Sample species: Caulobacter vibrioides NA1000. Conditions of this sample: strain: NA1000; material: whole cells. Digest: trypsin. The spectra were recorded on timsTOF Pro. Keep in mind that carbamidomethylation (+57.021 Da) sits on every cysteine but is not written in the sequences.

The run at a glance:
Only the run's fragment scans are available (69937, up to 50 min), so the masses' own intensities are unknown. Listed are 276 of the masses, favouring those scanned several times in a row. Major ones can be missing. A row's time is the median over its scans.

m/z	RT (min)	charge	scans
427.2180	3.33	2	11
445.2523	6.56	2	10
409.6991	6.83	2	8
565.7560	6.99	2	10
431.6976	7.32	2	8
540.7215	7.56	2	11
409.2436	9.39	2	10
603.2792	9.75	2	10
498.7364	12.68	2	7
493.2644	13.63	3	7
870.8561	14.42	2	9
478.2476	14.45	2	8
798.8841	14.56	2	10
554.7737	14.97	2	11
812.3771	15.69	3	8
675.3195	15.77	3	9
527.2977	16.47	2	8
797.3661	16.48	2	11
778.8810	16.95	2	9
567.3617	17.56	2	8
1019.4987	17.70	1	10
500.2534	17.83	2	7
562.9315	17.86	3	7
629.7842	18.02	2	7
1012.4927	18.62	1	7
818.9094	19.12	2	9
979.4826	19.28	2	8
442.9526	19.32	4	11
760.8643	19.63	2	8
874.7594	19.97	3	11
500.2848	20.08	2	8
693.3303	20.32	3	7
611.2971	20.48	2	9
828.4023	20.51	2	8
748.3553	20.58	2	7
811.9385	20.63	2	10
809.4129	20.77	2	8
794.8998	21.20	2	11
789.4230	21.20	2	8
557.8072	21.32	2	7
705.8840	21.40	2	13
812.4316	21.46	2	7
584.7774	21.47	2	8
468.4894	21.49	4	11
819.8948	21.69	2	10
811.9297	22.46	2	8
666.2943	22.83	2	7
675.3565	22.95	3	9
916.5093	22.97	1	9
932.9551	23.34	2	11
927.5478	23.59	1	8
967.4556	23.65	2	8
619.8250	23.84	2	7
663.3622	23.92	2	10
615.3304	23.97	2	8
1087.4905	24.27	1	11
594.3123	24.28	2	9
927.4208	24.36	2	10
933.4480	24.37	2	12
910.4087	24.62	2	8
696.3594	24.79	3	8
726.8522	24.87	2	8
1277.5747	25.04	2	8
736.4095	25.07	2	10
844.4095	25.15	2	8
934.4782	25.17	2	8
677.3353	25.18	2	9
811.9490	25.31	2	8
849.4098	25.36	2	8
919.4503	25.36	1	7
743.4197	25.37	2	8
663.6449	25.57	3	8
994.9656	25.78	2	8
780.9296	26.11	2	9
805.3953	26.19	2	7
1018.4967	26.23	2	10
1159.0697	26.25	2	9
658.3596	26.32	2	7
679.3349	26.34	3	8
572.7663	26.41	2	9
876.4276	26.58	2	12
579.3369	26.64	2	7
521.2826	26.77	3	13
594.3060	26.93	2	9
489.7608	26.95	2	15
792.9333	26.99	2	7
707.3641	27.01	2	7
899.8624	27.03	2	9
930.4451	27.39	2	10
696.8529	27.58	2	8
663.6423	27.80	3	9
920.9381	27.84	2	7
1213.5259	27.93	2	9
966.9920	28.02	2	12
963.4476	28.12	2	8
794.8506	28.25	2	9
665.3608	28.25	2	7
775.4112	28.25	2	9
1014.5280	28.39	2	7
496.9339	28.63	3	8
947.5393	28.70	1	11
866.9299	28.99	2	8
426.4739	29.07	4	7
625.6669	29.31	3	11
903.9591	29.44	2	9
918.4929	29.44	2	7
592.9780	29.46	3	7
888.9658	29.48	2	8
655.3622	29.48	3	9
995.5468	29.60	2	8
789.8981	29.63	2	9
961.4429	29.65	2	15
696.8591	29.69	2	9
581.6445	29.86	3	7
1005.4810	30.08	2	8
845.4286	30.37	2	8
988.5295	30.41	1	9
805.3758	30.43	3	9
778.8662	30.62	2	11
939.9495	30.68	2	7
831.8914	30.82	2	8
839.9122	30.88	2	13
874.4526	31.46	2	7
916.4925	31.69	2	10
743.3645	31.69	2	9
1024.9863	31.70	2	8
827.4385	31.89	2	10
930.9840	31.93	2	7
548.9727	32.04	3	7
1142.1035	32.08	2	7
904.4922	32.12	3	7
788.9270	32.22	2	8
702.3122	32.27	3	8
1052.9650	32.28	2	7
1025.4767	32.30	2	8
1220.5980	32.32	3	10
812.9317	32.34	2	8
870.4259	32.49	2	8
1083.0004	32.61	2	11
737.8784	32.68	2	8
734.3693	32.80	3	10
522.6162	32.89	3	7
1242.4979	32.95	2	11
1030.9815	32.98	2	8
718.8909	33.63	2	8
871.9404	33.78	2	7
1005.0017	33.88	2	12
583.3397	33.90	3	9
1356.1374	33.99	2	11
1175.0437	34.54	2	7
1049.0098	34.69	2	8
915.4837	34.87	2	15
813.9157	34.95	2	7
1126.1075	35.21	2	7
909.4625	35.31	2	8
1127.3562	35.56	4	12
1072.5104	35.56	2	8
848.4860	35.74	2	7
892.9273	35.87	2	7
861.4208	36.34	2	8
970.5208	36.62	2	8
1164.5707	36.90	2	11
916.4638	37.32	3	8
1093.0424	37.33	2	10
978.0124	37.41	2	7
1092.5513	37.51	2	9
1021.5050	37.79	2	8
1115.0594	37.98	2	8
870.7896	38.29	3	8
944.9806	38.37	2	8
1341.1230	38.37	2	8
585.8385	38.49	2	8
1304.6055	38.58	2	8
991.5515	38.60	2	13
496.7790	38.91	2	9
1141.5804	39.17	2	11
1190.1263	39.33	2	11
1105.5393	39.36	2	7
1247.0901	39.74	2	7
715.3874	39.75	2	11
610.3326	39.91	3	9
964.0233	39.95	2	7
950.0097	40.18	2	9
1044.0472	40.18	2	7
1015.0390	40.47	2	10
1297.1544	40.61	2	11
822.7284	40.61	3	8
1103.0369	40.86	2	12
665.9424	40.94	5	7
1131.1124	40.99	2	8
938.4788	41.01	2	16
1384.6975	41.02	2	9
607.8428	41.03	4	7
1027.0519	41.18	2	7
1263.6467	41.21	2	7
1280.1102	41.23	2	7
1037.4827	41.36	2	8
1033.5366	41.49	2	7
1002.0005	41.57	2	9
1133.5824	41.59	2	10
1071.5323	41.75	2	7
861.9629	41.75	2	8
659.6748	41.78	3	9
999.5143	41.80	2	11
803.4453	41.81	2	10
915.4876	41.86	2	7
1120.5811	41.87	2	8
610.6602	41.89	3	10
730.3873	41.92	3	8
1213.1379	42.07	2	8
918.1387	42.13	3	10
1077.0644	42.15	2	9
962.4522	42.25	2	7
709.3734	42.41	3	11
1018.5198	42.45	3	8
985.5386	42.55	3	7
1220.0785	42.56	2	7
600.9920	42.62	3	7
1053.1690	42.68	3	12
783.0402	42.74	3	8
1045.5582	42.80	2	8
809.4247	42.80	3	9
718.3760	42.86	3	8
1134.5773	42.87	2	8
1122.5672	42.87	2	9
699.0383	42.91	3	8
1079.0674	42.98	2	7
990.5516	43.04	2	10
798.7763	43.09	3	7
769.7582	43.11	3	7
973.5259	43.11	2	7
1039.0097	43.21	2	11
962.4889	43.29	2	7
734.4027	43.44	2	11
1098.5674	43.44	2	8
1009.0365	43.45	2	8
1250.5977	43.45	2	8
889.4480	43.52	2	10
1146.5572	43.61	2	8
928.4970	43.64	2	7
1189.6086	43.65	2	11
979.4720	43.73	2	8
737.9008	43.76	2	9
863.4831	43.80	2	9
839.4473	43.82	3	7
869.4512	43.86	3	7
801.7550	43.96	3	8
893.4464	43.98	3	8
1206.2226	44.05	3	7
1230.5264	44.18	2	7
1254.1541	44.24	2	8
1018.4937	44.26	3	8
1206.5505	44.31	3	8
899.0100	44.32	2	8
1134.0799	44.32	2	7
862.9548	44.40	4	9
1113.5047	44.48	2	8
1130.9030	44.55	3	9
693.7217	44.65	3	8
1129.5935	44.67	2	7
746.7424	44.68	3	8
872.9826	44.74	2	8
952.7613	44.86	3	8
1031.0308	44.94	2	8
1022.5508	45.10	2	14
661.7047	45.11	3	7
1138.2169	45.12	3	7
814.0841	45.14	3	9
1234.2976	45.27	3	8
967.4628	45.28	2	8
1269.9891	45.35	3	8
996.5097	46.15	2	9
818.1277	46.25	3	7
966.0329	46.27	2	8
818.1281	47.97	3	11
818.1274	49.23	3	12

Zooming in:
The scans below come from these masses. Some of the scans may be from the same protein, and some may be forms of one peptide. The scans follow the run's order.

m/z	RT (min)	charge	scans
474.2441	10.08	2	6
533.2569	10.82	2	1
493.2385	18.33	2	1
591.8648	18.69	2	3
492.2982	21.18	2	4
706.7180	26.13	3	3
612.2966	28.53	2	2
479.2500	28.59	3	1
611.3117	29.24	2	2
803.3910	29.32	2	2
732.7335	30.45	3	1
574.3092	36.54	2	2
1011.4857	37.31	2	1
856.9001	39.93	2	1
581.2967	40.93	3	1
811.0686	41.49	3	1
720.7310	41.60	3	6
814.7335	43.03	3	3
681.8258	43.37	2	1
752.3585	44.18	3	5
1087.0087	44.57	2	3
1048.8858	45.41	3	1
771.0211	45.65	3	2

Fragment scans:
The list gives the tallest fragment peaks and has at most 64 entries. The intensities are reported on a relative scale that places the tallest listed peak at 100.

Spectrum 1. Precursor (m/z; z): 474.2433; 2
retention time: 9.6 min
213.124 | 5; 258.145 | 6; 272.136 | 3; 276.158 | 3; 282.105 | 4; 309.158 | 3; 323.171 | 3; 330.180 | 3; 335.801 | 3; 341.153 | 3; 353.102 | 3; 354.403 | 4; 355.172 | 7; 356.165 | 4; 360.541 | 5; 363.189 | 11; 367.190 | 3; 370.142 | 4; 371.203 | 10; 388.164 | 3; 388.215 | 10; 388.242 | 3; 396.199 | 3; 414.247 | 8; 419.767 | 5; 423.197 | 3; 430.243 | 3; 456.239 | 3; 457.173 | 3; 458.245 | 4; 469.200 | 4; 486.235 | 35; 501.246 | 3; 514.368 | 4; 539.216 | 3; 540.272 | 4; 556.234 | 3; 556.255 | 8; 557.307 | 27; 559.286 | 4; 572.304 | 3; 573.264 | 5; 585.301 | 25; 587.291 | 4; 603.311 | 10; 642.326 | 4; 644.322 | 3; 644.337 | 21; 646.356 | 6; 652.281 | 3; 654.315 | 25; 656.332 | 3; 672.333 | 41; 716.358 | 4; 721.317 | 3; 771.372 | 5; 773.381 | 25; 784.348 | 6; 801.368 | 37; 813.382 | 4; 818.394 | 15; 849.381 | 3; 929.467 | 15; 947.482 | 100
Peak assignments: 276.158 is y_2, 363.189 is y_3, 367.190 is y_6(2+), 371.203 is b_3, 486.235 is b_4, 585.301 is b_5, 672.333 is b_6, 801.368 is b_7, 258.145 is y_2-H2O, 716.358 is y_6-NH3, 469.200 is b_4-NH3, 654.315 is b_6-H2O, 784.348 is b_7-NH3, 557.307 is a_5, 644.337 is a_6, 773.381 is a_7, 947.482 is precursor
Call: VDRDVSEK, 99%
Protein: Large ribosomal subunit protein bL17 (rplQ, B8H4G0)

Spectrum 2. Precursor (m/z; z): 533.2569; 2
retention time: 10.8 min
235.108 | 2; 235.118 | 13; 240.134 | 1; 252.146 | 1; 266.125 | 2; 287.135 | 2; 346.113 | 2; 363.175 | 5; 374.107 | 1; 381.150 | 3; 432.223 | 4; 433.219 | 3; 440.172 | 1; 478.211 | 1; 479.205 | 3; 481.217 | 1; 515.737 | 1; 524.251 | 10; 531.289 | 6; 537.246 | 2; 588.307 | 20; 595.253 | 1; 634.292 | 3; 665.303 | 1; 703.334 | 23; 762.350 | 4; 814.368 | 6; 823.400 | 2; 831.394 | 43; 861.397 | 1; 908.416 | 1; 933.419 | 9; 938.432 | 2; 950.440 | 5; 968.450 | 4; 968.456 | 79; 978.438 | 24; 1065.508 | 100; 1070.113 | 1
Peak assignments: 432.223 is y_4, 531.289 is y_5, 588.307 is y_6, 703.334 is y_7, 831.394 is y_8, 968.456 is y_9, 235.118 is b_2, 363.175 is b_3, 478.211 is b_4, 634.292 is b_6, 762.350 is b_8, 287.135 is y_2-NH3, 814.368 is y_8-NH3, 950.440 is y_9-H2O, 524.251 is precursor-H2O(2+), 1065.508 is precursor, 266.125 is int HQ, 381.150 is int HQD
Call: PHQDGVGAER, 99%
Protein: Arginine N-succinyltransferase, beta chain (CCNA_00617, A0A0H3C7E0)

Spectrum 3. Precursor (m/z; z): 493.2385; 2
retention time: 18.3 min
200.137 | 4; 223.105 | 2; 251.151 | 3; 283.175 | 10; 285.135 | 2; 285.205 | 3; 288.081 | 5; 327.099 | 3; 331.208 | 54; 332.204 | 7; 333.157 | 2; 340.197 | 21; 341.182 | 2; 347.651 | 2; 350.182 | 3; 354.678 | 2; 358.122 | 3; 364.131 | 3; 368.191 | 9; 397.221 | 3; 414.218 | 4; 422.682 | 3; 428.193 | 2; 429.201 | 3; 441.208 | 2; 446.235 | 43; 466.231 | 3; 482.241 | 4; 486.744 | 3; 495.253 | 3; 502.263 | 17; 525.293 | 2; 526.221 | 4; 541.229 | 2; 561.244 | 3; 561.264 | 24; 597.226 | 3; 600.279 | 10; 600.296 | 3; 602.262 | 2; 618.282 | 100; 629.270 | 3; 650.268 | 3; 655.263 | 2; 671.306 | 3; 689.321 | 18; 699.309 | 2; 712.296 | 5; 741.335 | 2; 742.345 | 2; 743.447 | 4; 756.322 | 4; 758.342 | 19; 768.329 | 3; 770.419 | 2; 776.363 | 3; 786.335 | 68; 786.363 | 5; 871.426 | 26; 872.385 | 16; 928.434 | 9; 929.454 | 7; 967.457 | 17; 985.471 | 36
Peak assignments: 331.208 is y_3, 446.235 is y_4, 561.264 is y_5, 618.282 is y_6, 689.321 is y_7, 758.342 is y_8, 871.426 is y_9, 368.191 is b_5, 655.263 is b_8, 712.296 is b_9, 600.279 is y_6-H2O, 671.306 is y_7-H2O, 350.182 is b_5-H2O, 200.137 is a_3, 340.197 is a_5, 985.471 is precursor, 288.081 is int GDD
Call: GGLS[Dehydrated]AGDDGVR, 90%
Protein: Arginine N-succinyltransferase, beta chain (CCNA_00617, A0A0H3C7E0)

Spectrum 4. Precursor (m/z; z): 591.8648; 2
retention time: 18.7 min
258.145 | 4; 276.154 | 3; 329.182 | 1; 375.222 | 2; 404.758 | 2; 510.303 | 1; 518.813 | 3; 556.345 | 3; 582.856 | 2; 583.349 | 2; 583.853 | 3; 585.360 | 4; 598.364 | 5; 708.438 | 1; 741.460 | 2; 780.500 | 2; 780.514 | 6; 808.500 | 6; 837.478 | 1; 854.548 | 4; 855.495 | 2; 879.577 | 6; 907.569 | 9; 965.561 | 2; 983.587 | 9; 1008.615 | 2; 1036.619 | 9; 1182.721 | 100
Peak assignments: 276.154 is y_2, 375.222 is y_3, 585.360 is y_5, 741.460 is y_6, 854.548 is y_7, 983.587 is y_8, 556.345 is y_9(2+), 329.182 is b_3, 598.364 is b_5, 808.500 is b_7, 404.758 is b_7(2+), 907.569 is b_8, 1036.619 is b_9, 518.813 is b_9(2+), 258.145 is y_2-H2O, 965.561 is y_8-H2O, 510.303 is b_9-NH3(2+), 780.514 is a_7, 879.577 is a_8, 1008.615 is a_9, 582.856 is precursor-H2O(2+), 583.349 is precursor-NH3(2+), 1182.721 is precursor, 583.853 is precursor-NH3(2+) isotope
Call: AKELRPIVEK, 99%
Protein: Large ribosomal subunit protein bL17 (rplQ, B8H4G0)

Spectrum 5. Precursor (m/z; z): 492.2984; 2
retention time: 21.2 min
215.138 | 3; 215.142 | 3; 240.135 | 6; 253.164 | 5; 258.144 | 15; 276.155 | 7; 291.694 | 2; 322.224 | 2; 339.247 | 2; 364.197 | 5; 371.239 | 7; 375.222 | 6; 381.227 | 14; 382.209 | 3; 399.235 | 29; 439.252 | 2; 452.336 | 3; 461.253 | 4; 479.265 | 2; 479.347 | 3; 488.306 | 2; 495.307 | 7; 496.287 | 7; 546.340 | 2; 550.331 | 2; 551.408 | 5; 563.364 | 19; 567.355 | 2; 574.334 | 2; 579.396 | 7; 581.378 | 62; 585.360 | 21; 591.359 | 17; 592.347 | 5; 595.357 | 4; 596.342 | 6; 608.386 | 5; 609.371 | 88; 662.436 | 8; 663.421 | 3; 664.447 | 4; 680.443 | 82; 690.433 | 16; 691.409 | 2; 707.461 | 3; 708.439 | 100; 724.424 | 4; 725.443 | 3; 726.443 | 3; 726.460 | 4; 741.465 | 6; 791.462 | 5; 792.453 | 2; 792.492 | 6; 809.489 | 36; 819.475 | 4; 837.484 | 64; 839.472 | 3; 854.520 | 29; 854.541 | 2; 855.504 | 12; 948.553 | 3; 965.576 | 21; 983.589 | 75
Compared with scan 4, this peptide measures about 199.13 Da lighter. The peaks in common include that scan's y_2, y_3, y_5, y_6 and y_7. Shifted by that mass: that scan's b_5 to 399.235 (b_3 here), b_7 to 609.371 (b_5 here), b_8 to 708.439 (b_6 here), b_9 to 837.484 (b_7 here).
Peak assignments: 276.155 is y_2, 375.222 is y_3, 488.306 is y_4, 585.360 is y_5, 741.465 is y_6, 371.239 is y_6(2+), 854.541 is y_7, 399.235 is b_3, 496.287 is b_4, 609.371 is b_5, 708.439 is b_6, 837.484 is b_7, 258.144 is y_2-H2O, 567.355 is y_5-H2O, 381.227 is b_3-H2O, 382.209 is b_3-NH3, 479.265 is b_4-NH3, 240.135 is b_4-NH3(2+), 591.359 is b_5-H2O, 592.347 is b_5-NH3, 690.433 is b_6-H2O, 691.409 is b_6-NH3, 819.475 is b_7-H2O, 215.138 is a_2, 581.378 is a_5, 680.443 is a_6, 809.489 is a_7, 983.589 is precursor, 439.252 is int PIVE
Call: ELRPIVEK, 99%
Protein: Large ribosomal subunit protein bL17 (rplQ, B8H4G0)

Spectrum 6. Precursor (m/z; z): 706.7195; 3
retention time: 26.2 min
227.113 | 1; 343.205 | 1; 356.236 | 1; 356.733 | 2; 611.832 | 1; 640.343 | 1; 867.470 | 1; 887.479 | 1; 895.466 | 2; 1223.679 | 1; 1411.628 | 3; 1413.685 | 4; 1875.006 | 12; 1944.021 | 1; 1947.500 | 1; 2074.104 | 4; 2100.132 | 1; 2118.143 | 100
Peak assignments: 343.205 is y_3, 356.236 is y_6(2+), 1223.679 is y_11, 1875.006 is y_18, 640.343 is b_6, 895.466 is b_9, 1944.021 is b_19, 227.113 is b_2-NH3, 867.470 is a_9, 2118.143 is precursor
Call: SRPPTTPSAPQTADLVRPAR, 90%
Protein: Arginine N-succinyltransferase, beta chain (CCNA_00617, A0A0H3C7E0)

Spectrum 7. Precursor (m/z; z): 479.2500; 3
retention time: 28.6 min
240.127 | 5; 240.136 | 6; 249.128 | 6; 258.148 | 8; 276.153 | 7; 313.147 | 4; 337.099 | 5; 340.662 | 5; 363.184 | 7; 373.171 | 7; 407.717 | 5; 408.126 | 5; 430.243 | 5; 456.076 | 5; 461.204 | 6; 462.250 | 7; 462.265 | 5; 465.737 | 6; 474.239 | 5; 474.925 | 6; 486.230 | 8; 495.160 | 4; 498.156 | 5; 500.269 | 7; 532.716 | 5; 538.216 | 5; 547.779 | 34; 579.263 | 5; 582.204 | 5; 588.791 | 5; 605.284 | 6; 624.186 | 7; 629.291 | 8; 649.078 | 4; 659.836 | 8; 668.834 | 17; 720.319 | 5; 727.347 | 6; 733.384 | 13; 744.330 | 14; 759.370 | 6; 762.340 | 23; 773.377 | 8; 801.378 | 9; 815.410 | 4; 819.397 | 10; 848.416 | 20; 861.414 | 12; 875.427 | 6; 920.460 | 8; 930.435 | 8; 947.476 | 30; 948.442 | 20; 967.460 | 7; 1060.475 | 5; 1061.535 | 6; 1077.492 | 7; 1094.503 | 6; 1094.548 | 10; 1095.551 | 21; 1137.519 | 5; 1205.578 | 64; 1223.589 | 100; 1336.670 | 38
Peak assignments: 276.153 is y_2, 363.184 is y_3, 462.250 is y_4, 733.384 is y_6, 848.416 is y_7, 947.476 is y_8, 474.239 is y_8(2+), 1094.548 is y_9, 547.779 is y_9(2+), 1223.589 is y_10, 1336.670 is y_11, 668.834 is y_11(2+), 430.243 is b_7(2+), 258.148 is y_2-H2O, 930.435 is y_8-NH3, 465.737 is y_8-NH3(2+), 1205.578 is y_10-H2O, 659.836 is y_11-H2O(2+), 486.230 is int VDRD
Call: VIEFVDRDVSEK, 99%
Protein: Large ribosomal subunit protein bL17 (rplQ, B8H4G0)

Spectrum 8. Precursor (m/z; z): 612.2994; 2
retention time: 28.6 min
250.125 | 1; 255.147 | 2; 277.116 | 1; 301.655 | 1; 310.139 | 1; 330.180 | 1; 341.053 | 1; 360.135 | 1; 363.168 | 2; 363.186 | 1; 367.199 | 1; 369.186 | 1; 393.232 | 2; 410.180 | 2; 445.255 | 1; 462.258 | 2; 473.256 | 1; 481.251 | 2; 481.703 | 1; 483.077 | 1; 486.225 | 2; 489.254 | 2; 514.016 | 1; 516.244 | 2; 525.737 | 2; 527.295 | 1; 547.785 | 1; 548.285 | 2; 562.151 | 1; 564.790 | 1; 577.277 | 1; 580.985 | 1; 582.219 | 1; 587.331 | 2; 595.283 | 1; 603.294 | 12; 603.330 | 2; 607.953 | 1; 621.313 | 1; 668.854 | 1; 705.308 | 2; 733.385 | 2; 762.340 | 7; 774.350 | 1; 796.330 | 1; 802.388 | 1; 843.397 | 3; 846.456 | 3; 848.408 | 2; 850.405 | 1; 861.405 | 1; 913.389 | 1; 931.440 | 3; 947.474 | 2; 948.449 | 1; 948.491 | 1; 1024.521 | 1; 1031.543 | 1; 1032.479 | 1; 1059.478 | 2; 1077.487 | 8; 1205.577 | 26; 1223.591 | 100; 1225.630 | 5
Against scan 7, this peptide measures about 212.14 Da lighter. Shared peaks include that scan's y_3, y_4, y_6, y_7, y_8 and y_9(2+).
Peak assignments: 363.186 is y_3, 462.258 is y_4, 577.277 is y_5, 733.385 is y_6, 367.199 is y_6(2+), 848.408 is y_7, 947.474 is y_8, 547.785 is y_9(2+), 277.116 is b_2, 762.340 is b_6, 861.405 is b_7, 948.449 is b_8, 1077.487 is b_9, 843.397 is b_7-H2O, 1059.478 is b_9-H2O, 603.294 is precursor-H2O(2+), 1223.591 is precursor, 548.285 is y_9(2+) isotope
Call: EFVDRDVSEK, 99%
Protein: Large ribosomal subunit protein bL17 (rplQ, B8H4G0)

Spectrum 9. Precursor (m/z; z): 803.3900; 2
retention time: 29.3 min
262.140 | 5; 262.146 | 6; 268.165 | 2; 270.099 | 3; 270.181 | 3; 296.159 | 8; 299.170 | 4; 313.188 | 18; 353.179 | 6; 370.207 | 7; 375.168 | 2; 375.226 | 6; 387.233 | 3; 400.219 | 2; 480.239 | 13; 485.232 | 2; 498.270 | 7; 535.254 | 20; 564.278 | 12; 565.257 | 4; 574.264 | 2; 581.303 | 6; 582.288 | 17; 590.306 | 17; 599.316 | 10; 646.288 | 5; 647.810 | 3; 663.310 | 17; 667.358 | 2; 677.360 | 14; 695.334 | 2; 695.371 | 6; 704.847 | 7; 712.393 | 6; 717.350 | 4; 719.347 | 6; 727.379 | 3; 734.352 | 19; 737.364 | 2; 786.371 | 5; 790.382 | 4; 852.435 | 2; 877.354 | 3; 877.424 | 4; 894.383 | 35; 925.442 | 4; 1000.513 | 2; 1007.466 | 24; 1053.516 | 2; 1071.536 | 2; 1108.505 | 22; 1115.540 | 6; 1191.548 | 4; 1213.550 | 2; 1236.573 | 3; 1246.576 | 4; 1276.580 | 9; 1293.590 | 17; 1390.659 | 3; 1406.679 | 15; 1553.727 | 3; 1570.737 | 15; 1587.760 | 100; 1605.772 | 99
Peak assignments: 262.140 is y_2, 375.226 is y_3, 535.254 is y_4, 663.310 is y_5, 734.352 is y_6, 894.383 is y_7, 1007.466 is y_8, 1108.505 is y_9, 1236.573 is y_10, 1293.590 is y_11, 1406.679 is y_12, 313.188 is b_3, 370.207 is b_4, 498.270 is b_5, 599.316 is b_6, 712.393 is b_7, 1071.536 is b_10, 646.288 is y_5-NH3, 877.354 is y_7-NH3, 1276.580 is y_11-NH3, 695.334 is y_12-NH3(2+), 296.159 is b_3-NH3, 353.179 is b_4-NH3, 581.303 is b_6-H2O, 582.288 is b_6-NH3, 695.371 is b_7-NH3, 1053.516 is b_10-H2O, 1213.550 is b_11-H2O, 1605.772 is precursor, 299.170 is int IGQ, 375.168 is int TIC, 400.219 is int IGQT
Call: QAIGQTICAQCLDK, 99%
Protein: TetR-family transcriptional regulator (CCNA_01864, A0A0H3C8D2)
Further peaks fit a co-eluting peptide: GIVAAGQESAEPNFGR [z=2] - 270.181 is b_3, 590.306 is y_5, 719.347 is y_6, 790.382 is y_7, 1191.548 is y_11

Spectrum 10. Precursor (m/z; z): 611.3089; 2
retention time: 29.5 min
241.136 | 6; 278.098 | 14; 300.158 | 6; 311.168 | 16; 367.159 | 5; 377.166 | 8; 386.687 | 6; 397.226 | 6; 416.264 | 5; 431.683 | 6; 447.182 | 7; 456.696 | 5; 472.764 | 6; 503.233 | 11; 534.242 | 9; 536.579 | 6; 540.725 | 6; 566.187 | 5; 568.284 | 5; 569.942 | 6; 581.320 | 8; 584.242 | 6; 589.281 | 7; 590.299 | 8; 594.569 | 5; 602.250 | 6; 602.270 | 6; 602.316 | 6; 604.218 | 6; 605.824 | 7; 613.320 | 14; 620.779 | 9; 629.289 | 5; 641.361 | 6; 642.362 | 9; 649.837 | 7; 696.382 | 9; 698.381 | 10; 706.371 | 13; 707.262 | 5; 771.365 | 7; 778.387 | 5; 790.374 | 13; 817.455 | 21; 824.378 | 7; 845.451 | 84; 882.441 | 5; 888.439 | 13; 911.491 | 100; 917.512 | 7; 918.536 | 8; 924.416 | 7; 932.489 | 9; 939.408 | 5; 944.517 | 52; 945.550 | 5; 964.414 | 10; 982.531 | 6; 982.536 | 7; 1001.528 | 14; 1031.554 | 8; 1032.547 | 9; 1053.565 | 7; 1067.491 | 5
Peak assignments: 278.098 is y_3, 377.166 is y_4, 641.361 is b_5, 698.381 is b_6, 845.451 is b_7, 944.517 is b_8, 472.764 is b_8(2+), 1031.554 is b_9, 817.455 is a_7
Call: LLREEGFVSDG, 99%
Protein: Arginine N-succinyltransferase, beta chain (CCNA_00617, A0A0H3C7E0)

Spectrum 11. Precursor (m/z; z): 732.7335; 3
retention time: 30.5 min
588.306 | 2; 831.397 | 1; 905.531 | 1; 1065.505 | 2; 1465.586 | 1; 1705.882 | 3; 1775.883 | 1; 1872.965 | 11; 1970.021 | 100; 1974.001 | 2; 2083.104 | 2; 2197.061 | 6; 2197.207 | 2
Peak assignments: 588.306 is y_6, 831.397 is y_8, 1065.505 is y_10, 1872.965 is y_19, 1970.021 is y_20, 2083.104 is y_21
Call: LLPPAAQAALGKPHQDGVGAER, 90%
Protein: Arginine N-succinyltransferase, beta chain (CCNA_00617, A0A0H3C7E0)

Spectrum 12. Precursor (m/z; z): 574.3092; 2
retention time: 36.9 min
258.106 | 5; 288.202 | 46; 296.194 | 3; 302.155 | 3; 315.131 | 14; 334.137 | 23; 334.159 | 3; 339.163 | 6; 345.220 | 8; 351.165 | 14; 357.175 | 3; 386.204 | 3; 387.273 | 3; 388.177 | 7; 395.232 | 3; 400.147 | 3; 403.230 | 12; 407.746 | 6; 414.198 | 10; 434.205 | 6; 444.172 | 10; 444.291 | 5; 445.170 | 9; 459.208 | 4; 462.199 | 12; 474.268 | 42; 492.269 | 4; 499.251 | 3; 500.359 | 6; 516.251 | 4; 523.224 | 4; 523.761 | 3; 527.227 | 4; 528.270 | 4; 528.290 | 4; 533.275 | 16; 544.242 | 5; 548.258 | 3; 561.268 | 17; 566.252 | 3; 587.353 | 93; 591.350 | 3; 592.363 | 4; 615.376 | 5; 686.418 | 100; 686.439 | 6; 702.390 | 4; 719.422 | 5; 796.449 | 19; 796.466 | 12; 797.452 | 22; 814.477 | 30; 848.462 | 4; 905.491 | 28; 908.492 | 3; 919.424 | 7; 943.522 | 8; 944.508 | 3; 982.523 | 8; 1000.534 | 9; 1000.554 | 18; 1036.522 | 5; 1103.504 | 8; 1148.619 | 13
Peak assignments: 288.202 is y_2, 403.230 is y_3, 474.268 is y_4, 587.353 is y_5, 686.418 is y_6, 814.477 is y_7, 407.746 is y_7(2+), 943.522 is y_8, 1000.534 is y_9, 334.137 is b_3, 462.199 is b_4, 561.268 is b_5, 386.204 is y_3-NH3, 796.466 is y_7-H2O, 797.452 is y_7-NH3, 982.523 is y_9-H2O, 492.269 is y_9-NH3(2+), 445.170 is b_4-NH3, 544.242 is b_5-NH3, 434.205 is a_4, 533.275 is a_5, 315.131 is int GEQ, 357.175 is int EQV, 414.198 is int GEQV
Call: FGEQVIADLR, 99%
Protein: Arginine N-succinyltransferase, beta chain (CCNA_00617, A0A0H3C7E0)

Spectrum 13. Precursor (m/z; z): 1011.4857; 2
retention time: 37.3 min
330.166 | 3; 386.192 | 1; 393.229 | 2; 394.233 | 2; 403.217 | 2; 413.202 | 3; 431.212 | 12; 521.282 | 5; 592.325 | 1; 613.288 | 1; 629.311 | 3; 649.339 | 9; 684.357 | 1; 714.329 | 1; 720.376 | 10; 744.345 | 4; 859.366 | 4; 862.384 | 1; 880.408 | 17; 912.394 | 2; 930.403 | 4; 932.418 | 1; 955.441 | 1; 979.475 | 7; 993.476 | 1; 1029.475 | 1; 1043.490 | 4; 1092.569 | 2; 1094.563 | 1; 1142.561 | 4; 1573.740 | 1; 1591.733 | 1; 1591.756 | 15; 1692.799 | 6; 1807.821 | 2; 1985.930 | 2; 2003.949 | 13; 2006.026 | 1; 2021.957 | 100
Peak assignments: 393.229 is y_3, 521.282 is y_5, 592.325 is y_6, 649.339 is y_7, 720.376 is y_8, 880.408 is y_9, 979.475 is y_10, 1092.569 is y_11, 1591.756 is y_16, 1692.799 is y_17, 1807.821 is y_18, 330.166 is b_3, 431.212 is b_4, 629.311 is b_6, 744.345 is b_7, 859.366 is b_8, 930.403 is b_9, 1043.490 is b_10, 1142.561 is b_11, 1573.740 is y_16-H2O, 413.202 is b_4-H2O, 912.394 is b_9-H2O, 403.217 is a_4, 2021.957 is precursor
Call: LTDTPTDDALVCAGAGAAFR, 99%
Protein: Arginine N-succinyltransferase, beta chain (CCNA_00617, A0A0H3C7E0)

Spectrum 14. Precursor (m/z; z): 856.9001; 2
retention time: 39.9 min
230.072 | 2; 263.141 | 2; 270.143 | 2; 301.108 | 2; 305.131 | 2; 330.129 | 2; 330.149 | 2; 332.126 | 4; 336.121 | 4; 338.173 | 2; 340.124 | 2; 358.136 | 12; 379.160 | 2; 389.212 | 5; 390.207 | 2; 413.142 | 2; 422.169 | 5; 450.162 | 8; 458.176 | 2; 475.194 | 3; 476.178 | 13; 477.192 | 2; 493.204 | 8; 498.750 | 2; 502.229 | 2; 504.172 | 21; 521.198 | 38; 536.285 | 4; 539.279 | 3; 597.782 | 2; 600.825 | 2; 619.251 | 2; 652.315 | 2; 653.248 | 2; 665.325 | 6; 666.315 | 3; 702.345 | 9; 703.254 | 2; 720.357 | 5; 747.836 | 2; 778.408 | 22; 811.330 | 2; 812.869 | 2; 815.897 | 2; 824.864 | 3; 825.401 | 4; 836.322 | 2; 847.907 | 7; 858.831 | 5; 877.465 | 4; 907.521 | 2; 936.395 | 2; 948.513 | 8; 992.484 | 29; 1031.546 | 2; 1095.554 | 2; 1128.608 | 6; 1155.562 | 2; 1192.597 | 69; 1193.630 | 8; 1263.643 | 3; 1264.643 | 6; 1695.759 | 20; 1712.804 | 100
Peak assignments: 389.212 is y_3, 536.285 is y_4, 665.325 is y_5, 778.408 is y_6, 877.465 is y_7, 948.513 is y_8, 1095.554 is y_9, 1192.597 is y_10, 1263.643 is y_11, 336.121 is b_3, 450.162 is b_4, 521.198 is b_5, 836.322 is b_8, 1031.546 is y_9-CH4SO, 539.279 is y_9-H2O(2+), 1128.608 is y_10-CH4SO, 504.172 is b_5-NH3, 422.169 is a_4, 493.204 is a_5, 847.907 is precursor-H2O(2+), 358.136 is int GDNA
Call: YGDNAPM[Oxidation]AVIEFVDR, 99%
Protein: Large ribosomal subunit protein bL17 (rplQ, B8H4G0)

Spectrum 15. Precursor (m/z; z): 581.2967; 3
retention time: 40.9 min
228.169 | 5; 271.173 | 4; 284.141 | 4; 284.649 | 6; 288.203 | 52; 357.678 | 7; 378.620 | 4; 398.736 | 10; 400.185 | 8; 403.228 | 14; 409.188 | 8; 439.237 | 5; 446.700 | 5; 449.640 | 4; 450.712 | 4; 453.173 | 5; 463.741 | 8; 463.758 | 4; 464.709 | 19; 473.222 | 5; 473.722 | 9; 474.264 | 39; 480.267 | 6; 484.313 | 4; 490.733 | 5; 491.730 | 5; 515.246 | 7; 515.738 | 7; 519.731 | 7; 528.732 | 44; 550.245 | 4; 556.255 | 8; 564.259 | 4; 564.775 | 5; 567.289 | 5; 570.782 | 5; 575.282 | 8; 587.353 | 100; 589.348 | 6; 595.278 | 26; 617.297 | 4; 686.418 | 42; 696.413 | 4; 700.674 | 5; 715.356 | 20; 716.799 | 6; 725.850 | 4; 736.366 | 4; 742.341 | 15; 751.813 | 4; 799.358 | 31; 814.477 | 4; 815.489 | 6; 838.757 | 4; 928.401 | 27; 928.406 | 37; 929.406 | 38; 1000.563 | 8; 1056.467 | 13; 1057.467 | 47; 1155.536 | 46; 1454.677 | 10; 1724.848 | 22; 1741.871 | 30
Relative to scan 12, this peptide measures about 594.26 Da heavier. Recurring here: scan 12's y_2, y_3, y_4, y_5, y_6 and y_7. Moved by the same mass: that scan's b_3 to 928.406 (b_7 here), b_4 to 1056.467 (b_8 here), b_5 to 1155.536 (b_9 here).
Peak assignments: 288.203 is y_2, 403.228 is y_3, 474.264 is y_4, 587.353 is y_5, 686.418 is y_6, 814.477 is y_7, 409.188 is b_3, 595.278 is b_4, 742.341 is b_5, 799.358 is b_6, 400.185 is b_6(2+), 928.406 is b_7, 464.709 is b_7(2+), 1056.467 is b_8, 528.732 is b_8(2+), 1155.536 is b_9, 1454.677 is b_12, 271.173 is y_2-NH3, 398.736 is y_7-H2O(2+), 463.758 is y_8-NH3(2+), 519.731 is b_8-H2O(2+), 1741.871 is precursor, 929.406 is b_7 isotope
Call: HRDWFGEQVIADLR, 99%
Protein: Arginine N-succinyltransferase, beta chain (CCNA_00617, A0A0H3C7E0)

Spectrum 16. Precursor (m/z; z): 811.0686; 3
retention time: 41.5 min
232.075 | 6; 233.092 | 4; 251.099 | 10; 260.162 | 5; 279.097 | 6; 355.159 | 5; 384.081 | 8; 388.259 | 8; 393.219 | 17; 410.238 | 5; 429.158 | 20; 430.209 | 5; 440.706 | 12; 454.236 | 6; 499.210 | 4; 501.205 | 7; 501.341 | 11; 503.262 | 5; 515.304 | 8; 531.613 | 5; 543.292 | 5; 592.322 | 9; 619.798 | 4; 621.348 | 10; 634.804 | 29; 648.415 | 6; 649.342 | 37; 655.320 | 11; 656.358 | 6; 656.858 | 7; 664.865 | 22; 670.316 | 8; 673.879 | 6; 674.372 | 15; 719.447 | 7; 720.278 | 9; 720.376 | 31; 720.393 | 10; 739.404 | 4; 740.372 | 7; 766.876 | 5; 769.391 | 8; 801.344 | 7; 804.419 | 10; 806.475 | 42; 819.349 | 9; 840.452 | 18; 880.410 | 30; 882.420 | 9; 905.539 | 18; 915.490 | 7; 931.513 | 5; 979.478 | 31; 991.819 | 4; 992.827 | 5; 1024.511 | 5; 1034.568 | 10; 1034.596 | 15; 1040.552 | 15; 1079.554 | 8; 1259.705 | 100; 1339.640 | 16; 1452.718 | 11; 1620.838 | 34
Against scan 13, the neutral mass is about 409.23 Da heavier. The peaks in common include scan 13's y_3, y_6, y_7, y_8, y_9 and y_10. Moved by the same mass: that scan's b_3 to 739.404 (b_8 here), b_4 to 840.452 (b_9 here), b_9 to 1339.640 (b_14 here), b_10 to 1452.718 (b_15 here).
Peak assignments: 393.219 is y_3, 592.322 is y_6, 649.342 is y_7, 720.376 is y_8, 880.410 is y_9, 440.706 is y_9(2+), 979.478 is y_10, 410.238 is b_5, 739.404 is b_8, 840.452 is b_9, 1339.640 is b_14, 1452.718 is b_15
Call: APLAGLTDTPTDDALVCAGAGAAFR, 90%
Protein: Arginine N-succinyltransferase, beta chain (CCNA_00617, A0A0H3C7E0)

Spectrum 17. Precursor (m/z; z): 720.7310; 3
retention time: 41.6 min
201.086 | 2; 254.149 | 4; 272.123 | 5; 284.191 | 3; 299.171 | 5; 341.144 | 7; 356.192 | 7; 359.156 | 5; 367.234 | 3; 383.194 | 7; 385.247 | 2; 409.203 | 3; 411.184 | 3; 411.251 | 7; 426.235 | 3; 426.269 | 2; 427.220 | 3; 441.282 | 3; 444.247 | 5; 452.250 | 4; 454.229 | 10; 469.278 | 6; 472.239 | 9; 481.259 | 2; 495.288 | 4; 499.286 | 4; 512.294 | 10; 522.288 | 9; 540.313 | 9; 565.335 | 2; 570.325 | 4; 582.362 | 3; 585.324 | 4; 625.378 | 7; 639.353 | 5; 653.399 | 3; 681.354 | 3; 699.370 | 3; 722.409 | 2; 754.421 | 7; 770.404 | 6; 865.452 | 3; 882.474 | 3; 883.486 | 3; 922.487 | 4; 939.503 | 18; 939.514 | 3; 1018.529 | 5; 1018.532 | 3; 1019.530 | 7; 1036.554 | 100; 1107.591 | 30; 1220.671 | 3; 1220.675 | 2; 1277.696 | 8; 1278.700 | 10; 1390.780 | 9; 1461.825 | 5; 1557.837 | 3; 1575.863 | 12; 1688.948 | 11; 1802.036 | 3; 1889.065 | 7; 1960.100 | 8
Peak assignments: 411.251 is y_3, 512.294 is y_4, 625.378 is y_5, 754.421 is y_6, 882.474 is y_7, 939.503 is y_8, 1036.554 is y_9, 1107.591 is y_10, 1220.675 is y_11, 1277.696 is y_12, 639.353 is y_12(2+), 1390.780 is y_13, 1461.825 is y_14, 1575.863 is y_15, 1688.948 is y_16, 1802.036 is y_17, 1889.065 is y_18, 1960.100 is y_19, 201.086 is b_2, 272.123 is b_3, 359.156 is b_4, 472.239 is b_5, 585.324 is b_6, 699.370 is b_7, 770.404 is b_8, 883.486 is b_9, 1278.700 is b_14, 865.452 is y_7-NH3, 1018.532 is y_9-H2O, 1019.530 is y_9-NH3, 722.409 is y_14-H2O(2+), 1557.837 is y_15-H2O, 341.144 is b_4-H2O, 454.229 is b_5-H2O, 681.354 is b_7-H2O, 444.247 is a_5, 299.171 is int INA, 356.192 is int NALG, 385.247 is int ASLI
Call: AEASLINALGLAPGQEITHVR, 99%
Protein: Arginine N-succinyltransferase, beta chain (CCNA_00617, A0A0H3C7E0)

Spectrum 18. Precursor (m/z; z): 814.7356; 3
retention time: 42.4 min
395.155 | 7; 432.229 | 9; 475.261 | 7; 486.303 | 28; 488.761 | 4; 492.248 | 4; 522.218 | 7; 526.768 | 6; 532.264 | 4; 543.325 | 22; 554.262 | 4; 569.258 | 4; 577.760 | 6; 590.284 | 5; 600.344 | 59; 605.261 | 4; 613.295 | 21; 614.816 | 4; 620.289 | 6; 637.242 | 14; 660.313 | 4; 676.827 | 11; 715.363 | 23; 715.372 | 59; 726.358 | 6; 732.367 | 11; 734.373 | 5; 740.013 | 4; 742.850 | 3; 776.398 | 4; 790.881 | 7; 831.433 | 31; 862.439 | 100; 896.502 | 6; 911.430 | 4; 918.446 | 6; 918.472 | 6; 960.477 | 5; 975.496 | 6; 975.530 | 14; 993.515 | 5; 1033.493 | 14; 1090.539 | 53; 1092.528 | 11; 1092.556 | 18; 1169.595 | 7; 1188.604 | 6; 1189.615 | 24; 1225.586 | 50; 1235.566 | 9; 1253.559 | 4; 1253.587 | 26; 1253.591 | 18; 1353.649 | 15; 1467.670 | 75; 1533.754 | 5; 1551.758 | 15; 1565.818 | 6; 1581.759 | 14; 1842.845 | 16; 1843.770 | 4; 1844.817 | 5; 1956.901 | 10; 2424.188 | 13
Peak assignments: 486.303 is y_4, 543.325 is y_5, 600.344 is y_6, 715.372 is y_7, 862.439 is y_8, 975.530 is y_9, 1090.539 is y_10, 1189.615 is y_11, 732.367 is b_6, 831.433 is b_7, 918.472 is b_8, 1033.493 is b_9, 1253.587 is b_11, 676.827 is b_12(2+), 1467.670 is b_13, 790.881 is b_14(2+), 1842.845 is b_16, 1956.901 is b_18, 1235.566 is b_11-H2O, 1225.586 is a_11
Call: LREEGFVSDGYVDIFDGGPTLR, 99%
Protein: Arginine N-succinyltransferase, beta chain (CCNA_00617, A0A0H3C7E0)

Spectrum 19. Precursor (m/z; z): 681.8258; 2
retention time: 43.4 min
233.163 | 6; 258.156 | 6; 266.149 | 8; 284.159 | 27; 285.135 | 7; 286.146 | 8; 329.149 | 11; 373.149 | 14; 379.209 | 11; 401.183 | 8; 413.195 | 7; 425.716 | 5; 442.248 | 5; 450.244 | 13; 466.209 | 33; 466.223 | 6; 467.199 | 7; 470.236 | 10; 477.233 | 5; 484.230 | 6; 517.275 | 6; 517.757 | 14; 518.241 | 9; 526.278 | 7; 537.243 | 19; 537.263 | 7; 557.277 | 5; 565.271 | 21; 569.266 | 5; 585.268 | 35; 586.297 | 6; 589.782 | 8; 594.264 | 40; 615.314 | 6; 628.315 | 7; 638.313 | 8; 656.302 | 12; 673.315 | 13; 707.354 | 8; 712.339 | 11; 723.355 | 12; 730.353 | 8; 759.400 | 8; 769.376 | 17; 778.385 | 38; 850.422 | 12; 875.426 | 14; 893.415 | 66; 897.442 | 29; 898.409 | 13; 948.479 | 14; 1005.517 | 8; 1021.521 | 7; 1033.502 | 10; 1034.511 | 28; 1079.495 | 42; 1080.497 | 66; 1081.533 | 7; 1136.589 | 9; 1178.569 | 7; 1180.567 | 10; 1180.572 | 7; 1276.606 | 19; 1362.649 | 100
Peak assignments: 329.149 is y_2, 466.209 is y_3, 537.243 is y_4, 594.264 is y_5, 707.354 is y_6, 778.385 is y_7, 893.415 is y_8, 1079.495 is y_9, 1178.569 is y_10, 589.782 is y_10(2+), 638.313 is y_11(2+), 284.159 is b_3, 470.236 is b_4, 585.268 is b_5, 656.302 is b_6, 769.376 is b_7, 897.442 is b_9, 1034.511 is b_10, 517.757 is b_10(2+), 266.149 is b_3-H2O, 673.315 is precursor-NH3(2+), 1362.649 is precursor, 285.135 is int HF, 373.149 is int WDA, 379.209 is int LGAH, 401.183 is int VWD, 413.195 is int GAHF
Call: SPVWDALGAHFY, 99%
Protein: Arginine N-succinyltransferase, beta chain (CCNA_00617, A0A0H3C7E0)

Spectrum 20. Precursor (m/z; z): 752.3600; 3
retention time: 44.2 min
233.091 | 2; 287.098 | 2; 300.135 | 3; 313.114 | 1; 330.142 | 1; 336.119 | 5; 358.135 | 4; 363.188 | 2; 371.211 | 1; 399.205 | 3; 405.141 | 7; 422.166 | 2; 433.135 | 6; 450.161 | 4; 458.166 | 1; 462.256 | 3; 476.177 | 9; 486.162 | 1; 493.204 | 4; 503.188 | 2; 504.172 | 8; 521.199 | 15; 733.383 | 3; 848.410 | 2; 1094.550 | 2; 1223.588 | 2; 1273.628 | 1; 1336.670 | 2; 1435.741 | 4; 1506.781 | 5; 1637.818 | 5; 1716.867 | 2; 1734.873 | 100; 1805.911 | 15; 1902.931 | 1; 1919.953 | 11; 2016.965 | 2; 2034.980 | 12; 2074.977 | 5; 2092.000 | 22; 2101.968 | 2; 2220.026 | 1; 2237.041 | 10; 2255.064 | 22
Against scan 7, this peptide measures about 819.33 Da heavier. Recurring here: scan 7's y_3, y_4, y_6, y_7, y_9, y_10 and y_11.
Peak assignments: 363.188 is y_3, 462.256 is y_4, 733.383 is y_6, 848.410 is y_7, 1094.550 is y_9, 1223.588 is y_10, 1336.670 is y_11, 1435.741 is y_12, 1506.781 is y_13, 1637.818 is y_14, 1734.873 is y_15, 1805.911 is y_16, 1919.953 is y_17, 2034.980 is y_18, 2092.000 is y_19, 336.119 is b_3, 450.161 is b_4, 521.199 is b_5, 1716.867 is y_15-H2O, 1902.931 is y_17-NH3, 2016.965 is y_18-H2O, 2074.977 is y_19-NH3, 433.135 is b_4-NH3, 503.188 is b_5-H2O, 504.172 is b_5-NH3, 422.166 is a_4, 493.204 is a_5, 2255.064 is precursor, 287.098 is int GDN, 300.135 is int APM, 358.135 is int GDNA, 399.205 is int PMAV
Call: YGDNAPMAVIEFVDRDVSEK, 99%
Protein: Large ribosomal subunit protein bL17 (rplQ, B8H4G0)

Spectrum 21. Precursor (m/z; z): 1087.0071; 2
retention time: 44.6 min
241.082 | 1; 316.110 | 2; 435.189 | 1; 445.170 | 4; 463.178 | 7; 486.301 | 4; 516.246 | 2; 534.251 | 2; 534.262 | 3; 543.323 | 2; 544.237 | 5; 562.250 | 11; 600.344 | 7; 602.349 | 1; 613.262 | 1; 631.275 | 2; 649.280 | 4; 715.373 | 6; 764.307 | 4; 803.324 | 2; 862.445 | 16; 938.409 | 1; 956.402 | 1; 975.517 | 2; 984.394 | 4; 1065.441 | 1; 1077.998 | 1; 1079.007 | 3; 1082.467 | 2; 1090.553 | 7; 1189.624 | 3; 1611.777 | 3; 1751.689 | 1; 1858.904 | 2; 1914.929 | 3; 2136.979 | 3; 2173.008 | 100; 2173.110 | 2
Against scan 18, the neutral mass is about 269.19 Da lighter. Shared peaks include that scan's y_4, y_5, y_6, y_7, y_8, y_9, y_10 and y_11. Moved by the same mass: scan 18's b_6 to 463.178 (b_4 here), b_7 to 562.250 (b_5 here), b_8 to 649.280 (b_6 here), b_9 to 764.307 (b_7 here), b_11 to 984.394 (b_9 here).
Peak assignments: 486.301 is y_4, 543.323 is y_5, 600.344 is y_6, 715.373 is y_7, 862.445 is y_8, 975.517 is y_9, 1090.553 is y_10, 1189.624 is y_11, 1611.777 is y_15, 1914.929 is y_18, 316.110 is b_3, 463.178 is b_4, 562.250 is b_5, 649.280 is b_6, 764.307 is b_7, 984.394 is b_9, 241.082 is b_2-H2O, 445.170 is b_4-H2O, 544.237 is b_5-H2O, 631.275 is b_6-H2O, 803.324 is b_8-H2O, 1065.441 is b_10-H2O, 435.189 is a_4, 534.251 is a_5, 956.402 is a_9, 1077.998 is precursor-H2O(2+), 2173.008 is precursor
Call: EEGFVSDGYVDIFDGGPTLR, 99%
Protein: Arginine N-succinyltransferase, beta chain (CCNA_00617, A0A0H3C7E0)

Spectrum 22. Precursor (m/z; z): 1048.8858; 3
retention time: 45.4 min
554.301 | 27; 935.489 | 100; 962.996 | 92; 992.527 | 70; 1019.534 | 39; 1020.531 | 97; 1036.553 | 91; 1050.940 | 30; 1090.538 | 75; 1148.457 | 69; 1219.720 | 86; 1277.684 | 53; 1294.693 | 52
Peak assignments: 1036.553 is y_9, 554.301 is y_10(2+), 1277.684 is y_12, 962.996 is b_21(2+), 1019.534 is b_22(2+)
Call: GGLSAGDDGVRAEASLINALGLAPGQEITHVR, 60%
Protein: Arginine N-succinyltransferase, beta chain (CCNA_00617, A0A0H3C7E0), if the peptide is right

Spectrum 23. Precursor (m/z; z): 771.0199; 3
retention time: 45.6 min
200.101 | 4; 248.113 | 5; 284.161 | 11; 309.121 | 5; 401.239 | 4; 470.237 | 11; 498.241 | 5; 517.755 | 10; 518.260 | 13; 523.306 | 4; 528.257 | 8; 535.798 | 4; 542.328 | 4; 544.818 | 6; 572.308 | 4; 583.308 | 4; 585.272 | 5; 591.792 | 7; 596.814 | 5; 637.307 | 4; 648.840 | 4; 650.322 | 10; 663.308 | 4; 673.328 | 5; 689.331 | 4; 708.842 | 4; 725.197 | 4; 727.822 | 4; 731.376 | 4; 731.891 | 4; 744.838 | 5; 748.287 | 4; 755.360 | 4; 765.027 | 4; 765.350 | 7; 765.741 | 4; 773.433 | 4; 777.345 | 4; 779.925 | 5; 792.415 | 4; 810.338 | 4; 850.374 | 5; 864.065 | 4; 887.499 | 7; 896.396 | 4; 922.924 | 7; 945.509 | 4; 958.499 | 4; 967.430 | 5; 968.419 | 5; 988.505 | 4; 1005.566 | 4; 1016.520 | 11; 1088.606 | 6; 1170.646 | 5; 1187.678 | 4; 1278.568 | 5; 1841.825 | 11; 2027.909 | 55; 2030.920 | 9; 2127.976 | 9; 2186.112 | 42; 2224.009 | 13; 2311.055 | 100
Relative to scan 19, the neutral mass is about 948.40 Da heavier. Shared peaks include scan 19's b_3, b_4, b_5 and b_10(2+). Shifted by that mass: scan 19's y_8 to 1841.825 (y_17 here), y_9 to 2027.909 (y_18 here).
Peak assignments: 650.322 is y_6, 765.350 is y_7, 896.396 is y_8, 967.430 is y_9, 1841.825 is y_17, 2027.909 is y_18, 2224.009 is y_20, 284.161 is b_3, 470.237 is b_4, 585.272 is b_5, 517.755 is b_10(2+), 765.027 is precursor-H2O(3+), 2311.055 is precursor
Call: SPVWDALGAHFYAMDFAAADR, 90%
Protein: Arginine N-succinyltransferase, beta chain (CCNA_00617, A0A0H3C7E0)

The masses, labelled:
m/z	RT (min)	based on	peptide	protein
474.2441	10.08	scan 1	VDRDVSEK	rplQ
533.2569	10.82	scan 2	PHQDGVGAER	Arginine N-succinyltransferase, beta chain (A0A0H3C7E0)
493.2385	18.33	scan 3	GGLS[Dehydrated]AGDDGVR	Arginine N-succinyltransferase, beta chain (A0A0H3C7E0)
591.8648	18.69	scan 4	AKELRPIVEK	rplQ
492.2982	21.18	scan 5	ELRPIVEK	rplQ
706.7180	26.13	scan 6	SRPPTTPSAPQTADLVRPAR	Arginine N-succinyltransferase, beta chain (A0A0H3C7E0)
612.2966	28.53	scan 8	EFVDRDVSEK	rplQ
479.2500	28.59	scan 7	VIEFVDRDVSEK	rplQ
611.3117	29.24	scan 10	LLREEGFVSDG	Arginine N-succinyltransferase, beta chain (A0A0H3C7E0)
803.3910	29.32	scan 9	QAIGQTICAQCLDK	TetR-family transcriptional regulator (A0A0H3C8D2)
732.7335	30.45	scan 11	LLPPAAQAALGKPHQDGVGAER	Arginine N-succinyltransferase, beta chain (A0A0H3C7E0)
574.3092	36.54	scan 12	FGEQVIADLR	Arginine N-succinyltransferase, beta chain (A0A0H3C7E0)
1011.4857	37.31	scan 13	LTDTPTDDALVCAGAGAAFR	Arginine N-succinyltransferase, beta chain (A0A0H3C7E0)
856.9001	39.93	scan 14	YGDNAPM[Oxidation]AVIEFVDR	rplQ
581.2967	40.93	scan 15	HRDWFGEQVIADLR	Arginine N-succinyltransferase, beta chain (A0A0H3C7E0)
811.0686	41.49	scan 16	APLAGLTDTPTDDALVCAGAGAAFR	Arginine N-succinyltransferase, beta chain (A0A0H3C7E0)
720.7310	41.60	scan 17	AEASLINALGLAPGQEITHVR	Arginine N-succinyltransferase, beta chain (A0A0H3C7E0)
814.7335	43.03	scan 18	LREEGFVSDGYVDIFDGGPTLR	Arginine N-succinyltransferase, beta chain (A0A0H3C7E0)
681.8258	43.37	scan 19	SPVWDALGAHFY	Arginine N-succinyltransferase, beta chain (A0A0H3C7E0)
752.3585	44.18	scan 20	YGDNAPMAVIEFVDRDVSEK	rplQ
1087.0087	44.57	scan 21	EEGFVSDGYVDIFDGGPTLR	Arginine N-succinyltransferase, beta chain (A0A0H3C7E0)
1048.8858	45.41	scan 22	GGLSAGDDGVRAEASLINALGLAPGQEITHVR (uncertain)	Arginine N-succinyltransferase, beta chain (A0A0H3C7E0), if the peptide is right
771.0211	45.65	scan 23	SPVWDALGAHFYAMDFAAADR	Arginine N-succinyltransferase, beta chain (A0A0H3C7E0)

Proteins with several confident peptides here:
- Scans 1, 4, 5, 7, 8, 14 and 20: 7 peptides of Large ribosomal subunit protein bL17 (rplQ, B8H4G0). These scans cover residues 41-50 and 104-123 of its 137 residues.
- Scans 2, 3, 6, 10, 11, 12, 13, 15, 16, 17, 18, 19, 21 and 23: 14 peptides of Arginine N-succinyltransferase, beta chain (CCNA_00617, A0A0H3C7E0). These scans cover residues 2-21, 163-176, 185-205, 228-272, 287-311 and 315-346 of its 347 residues. Scan 22 may belong here too.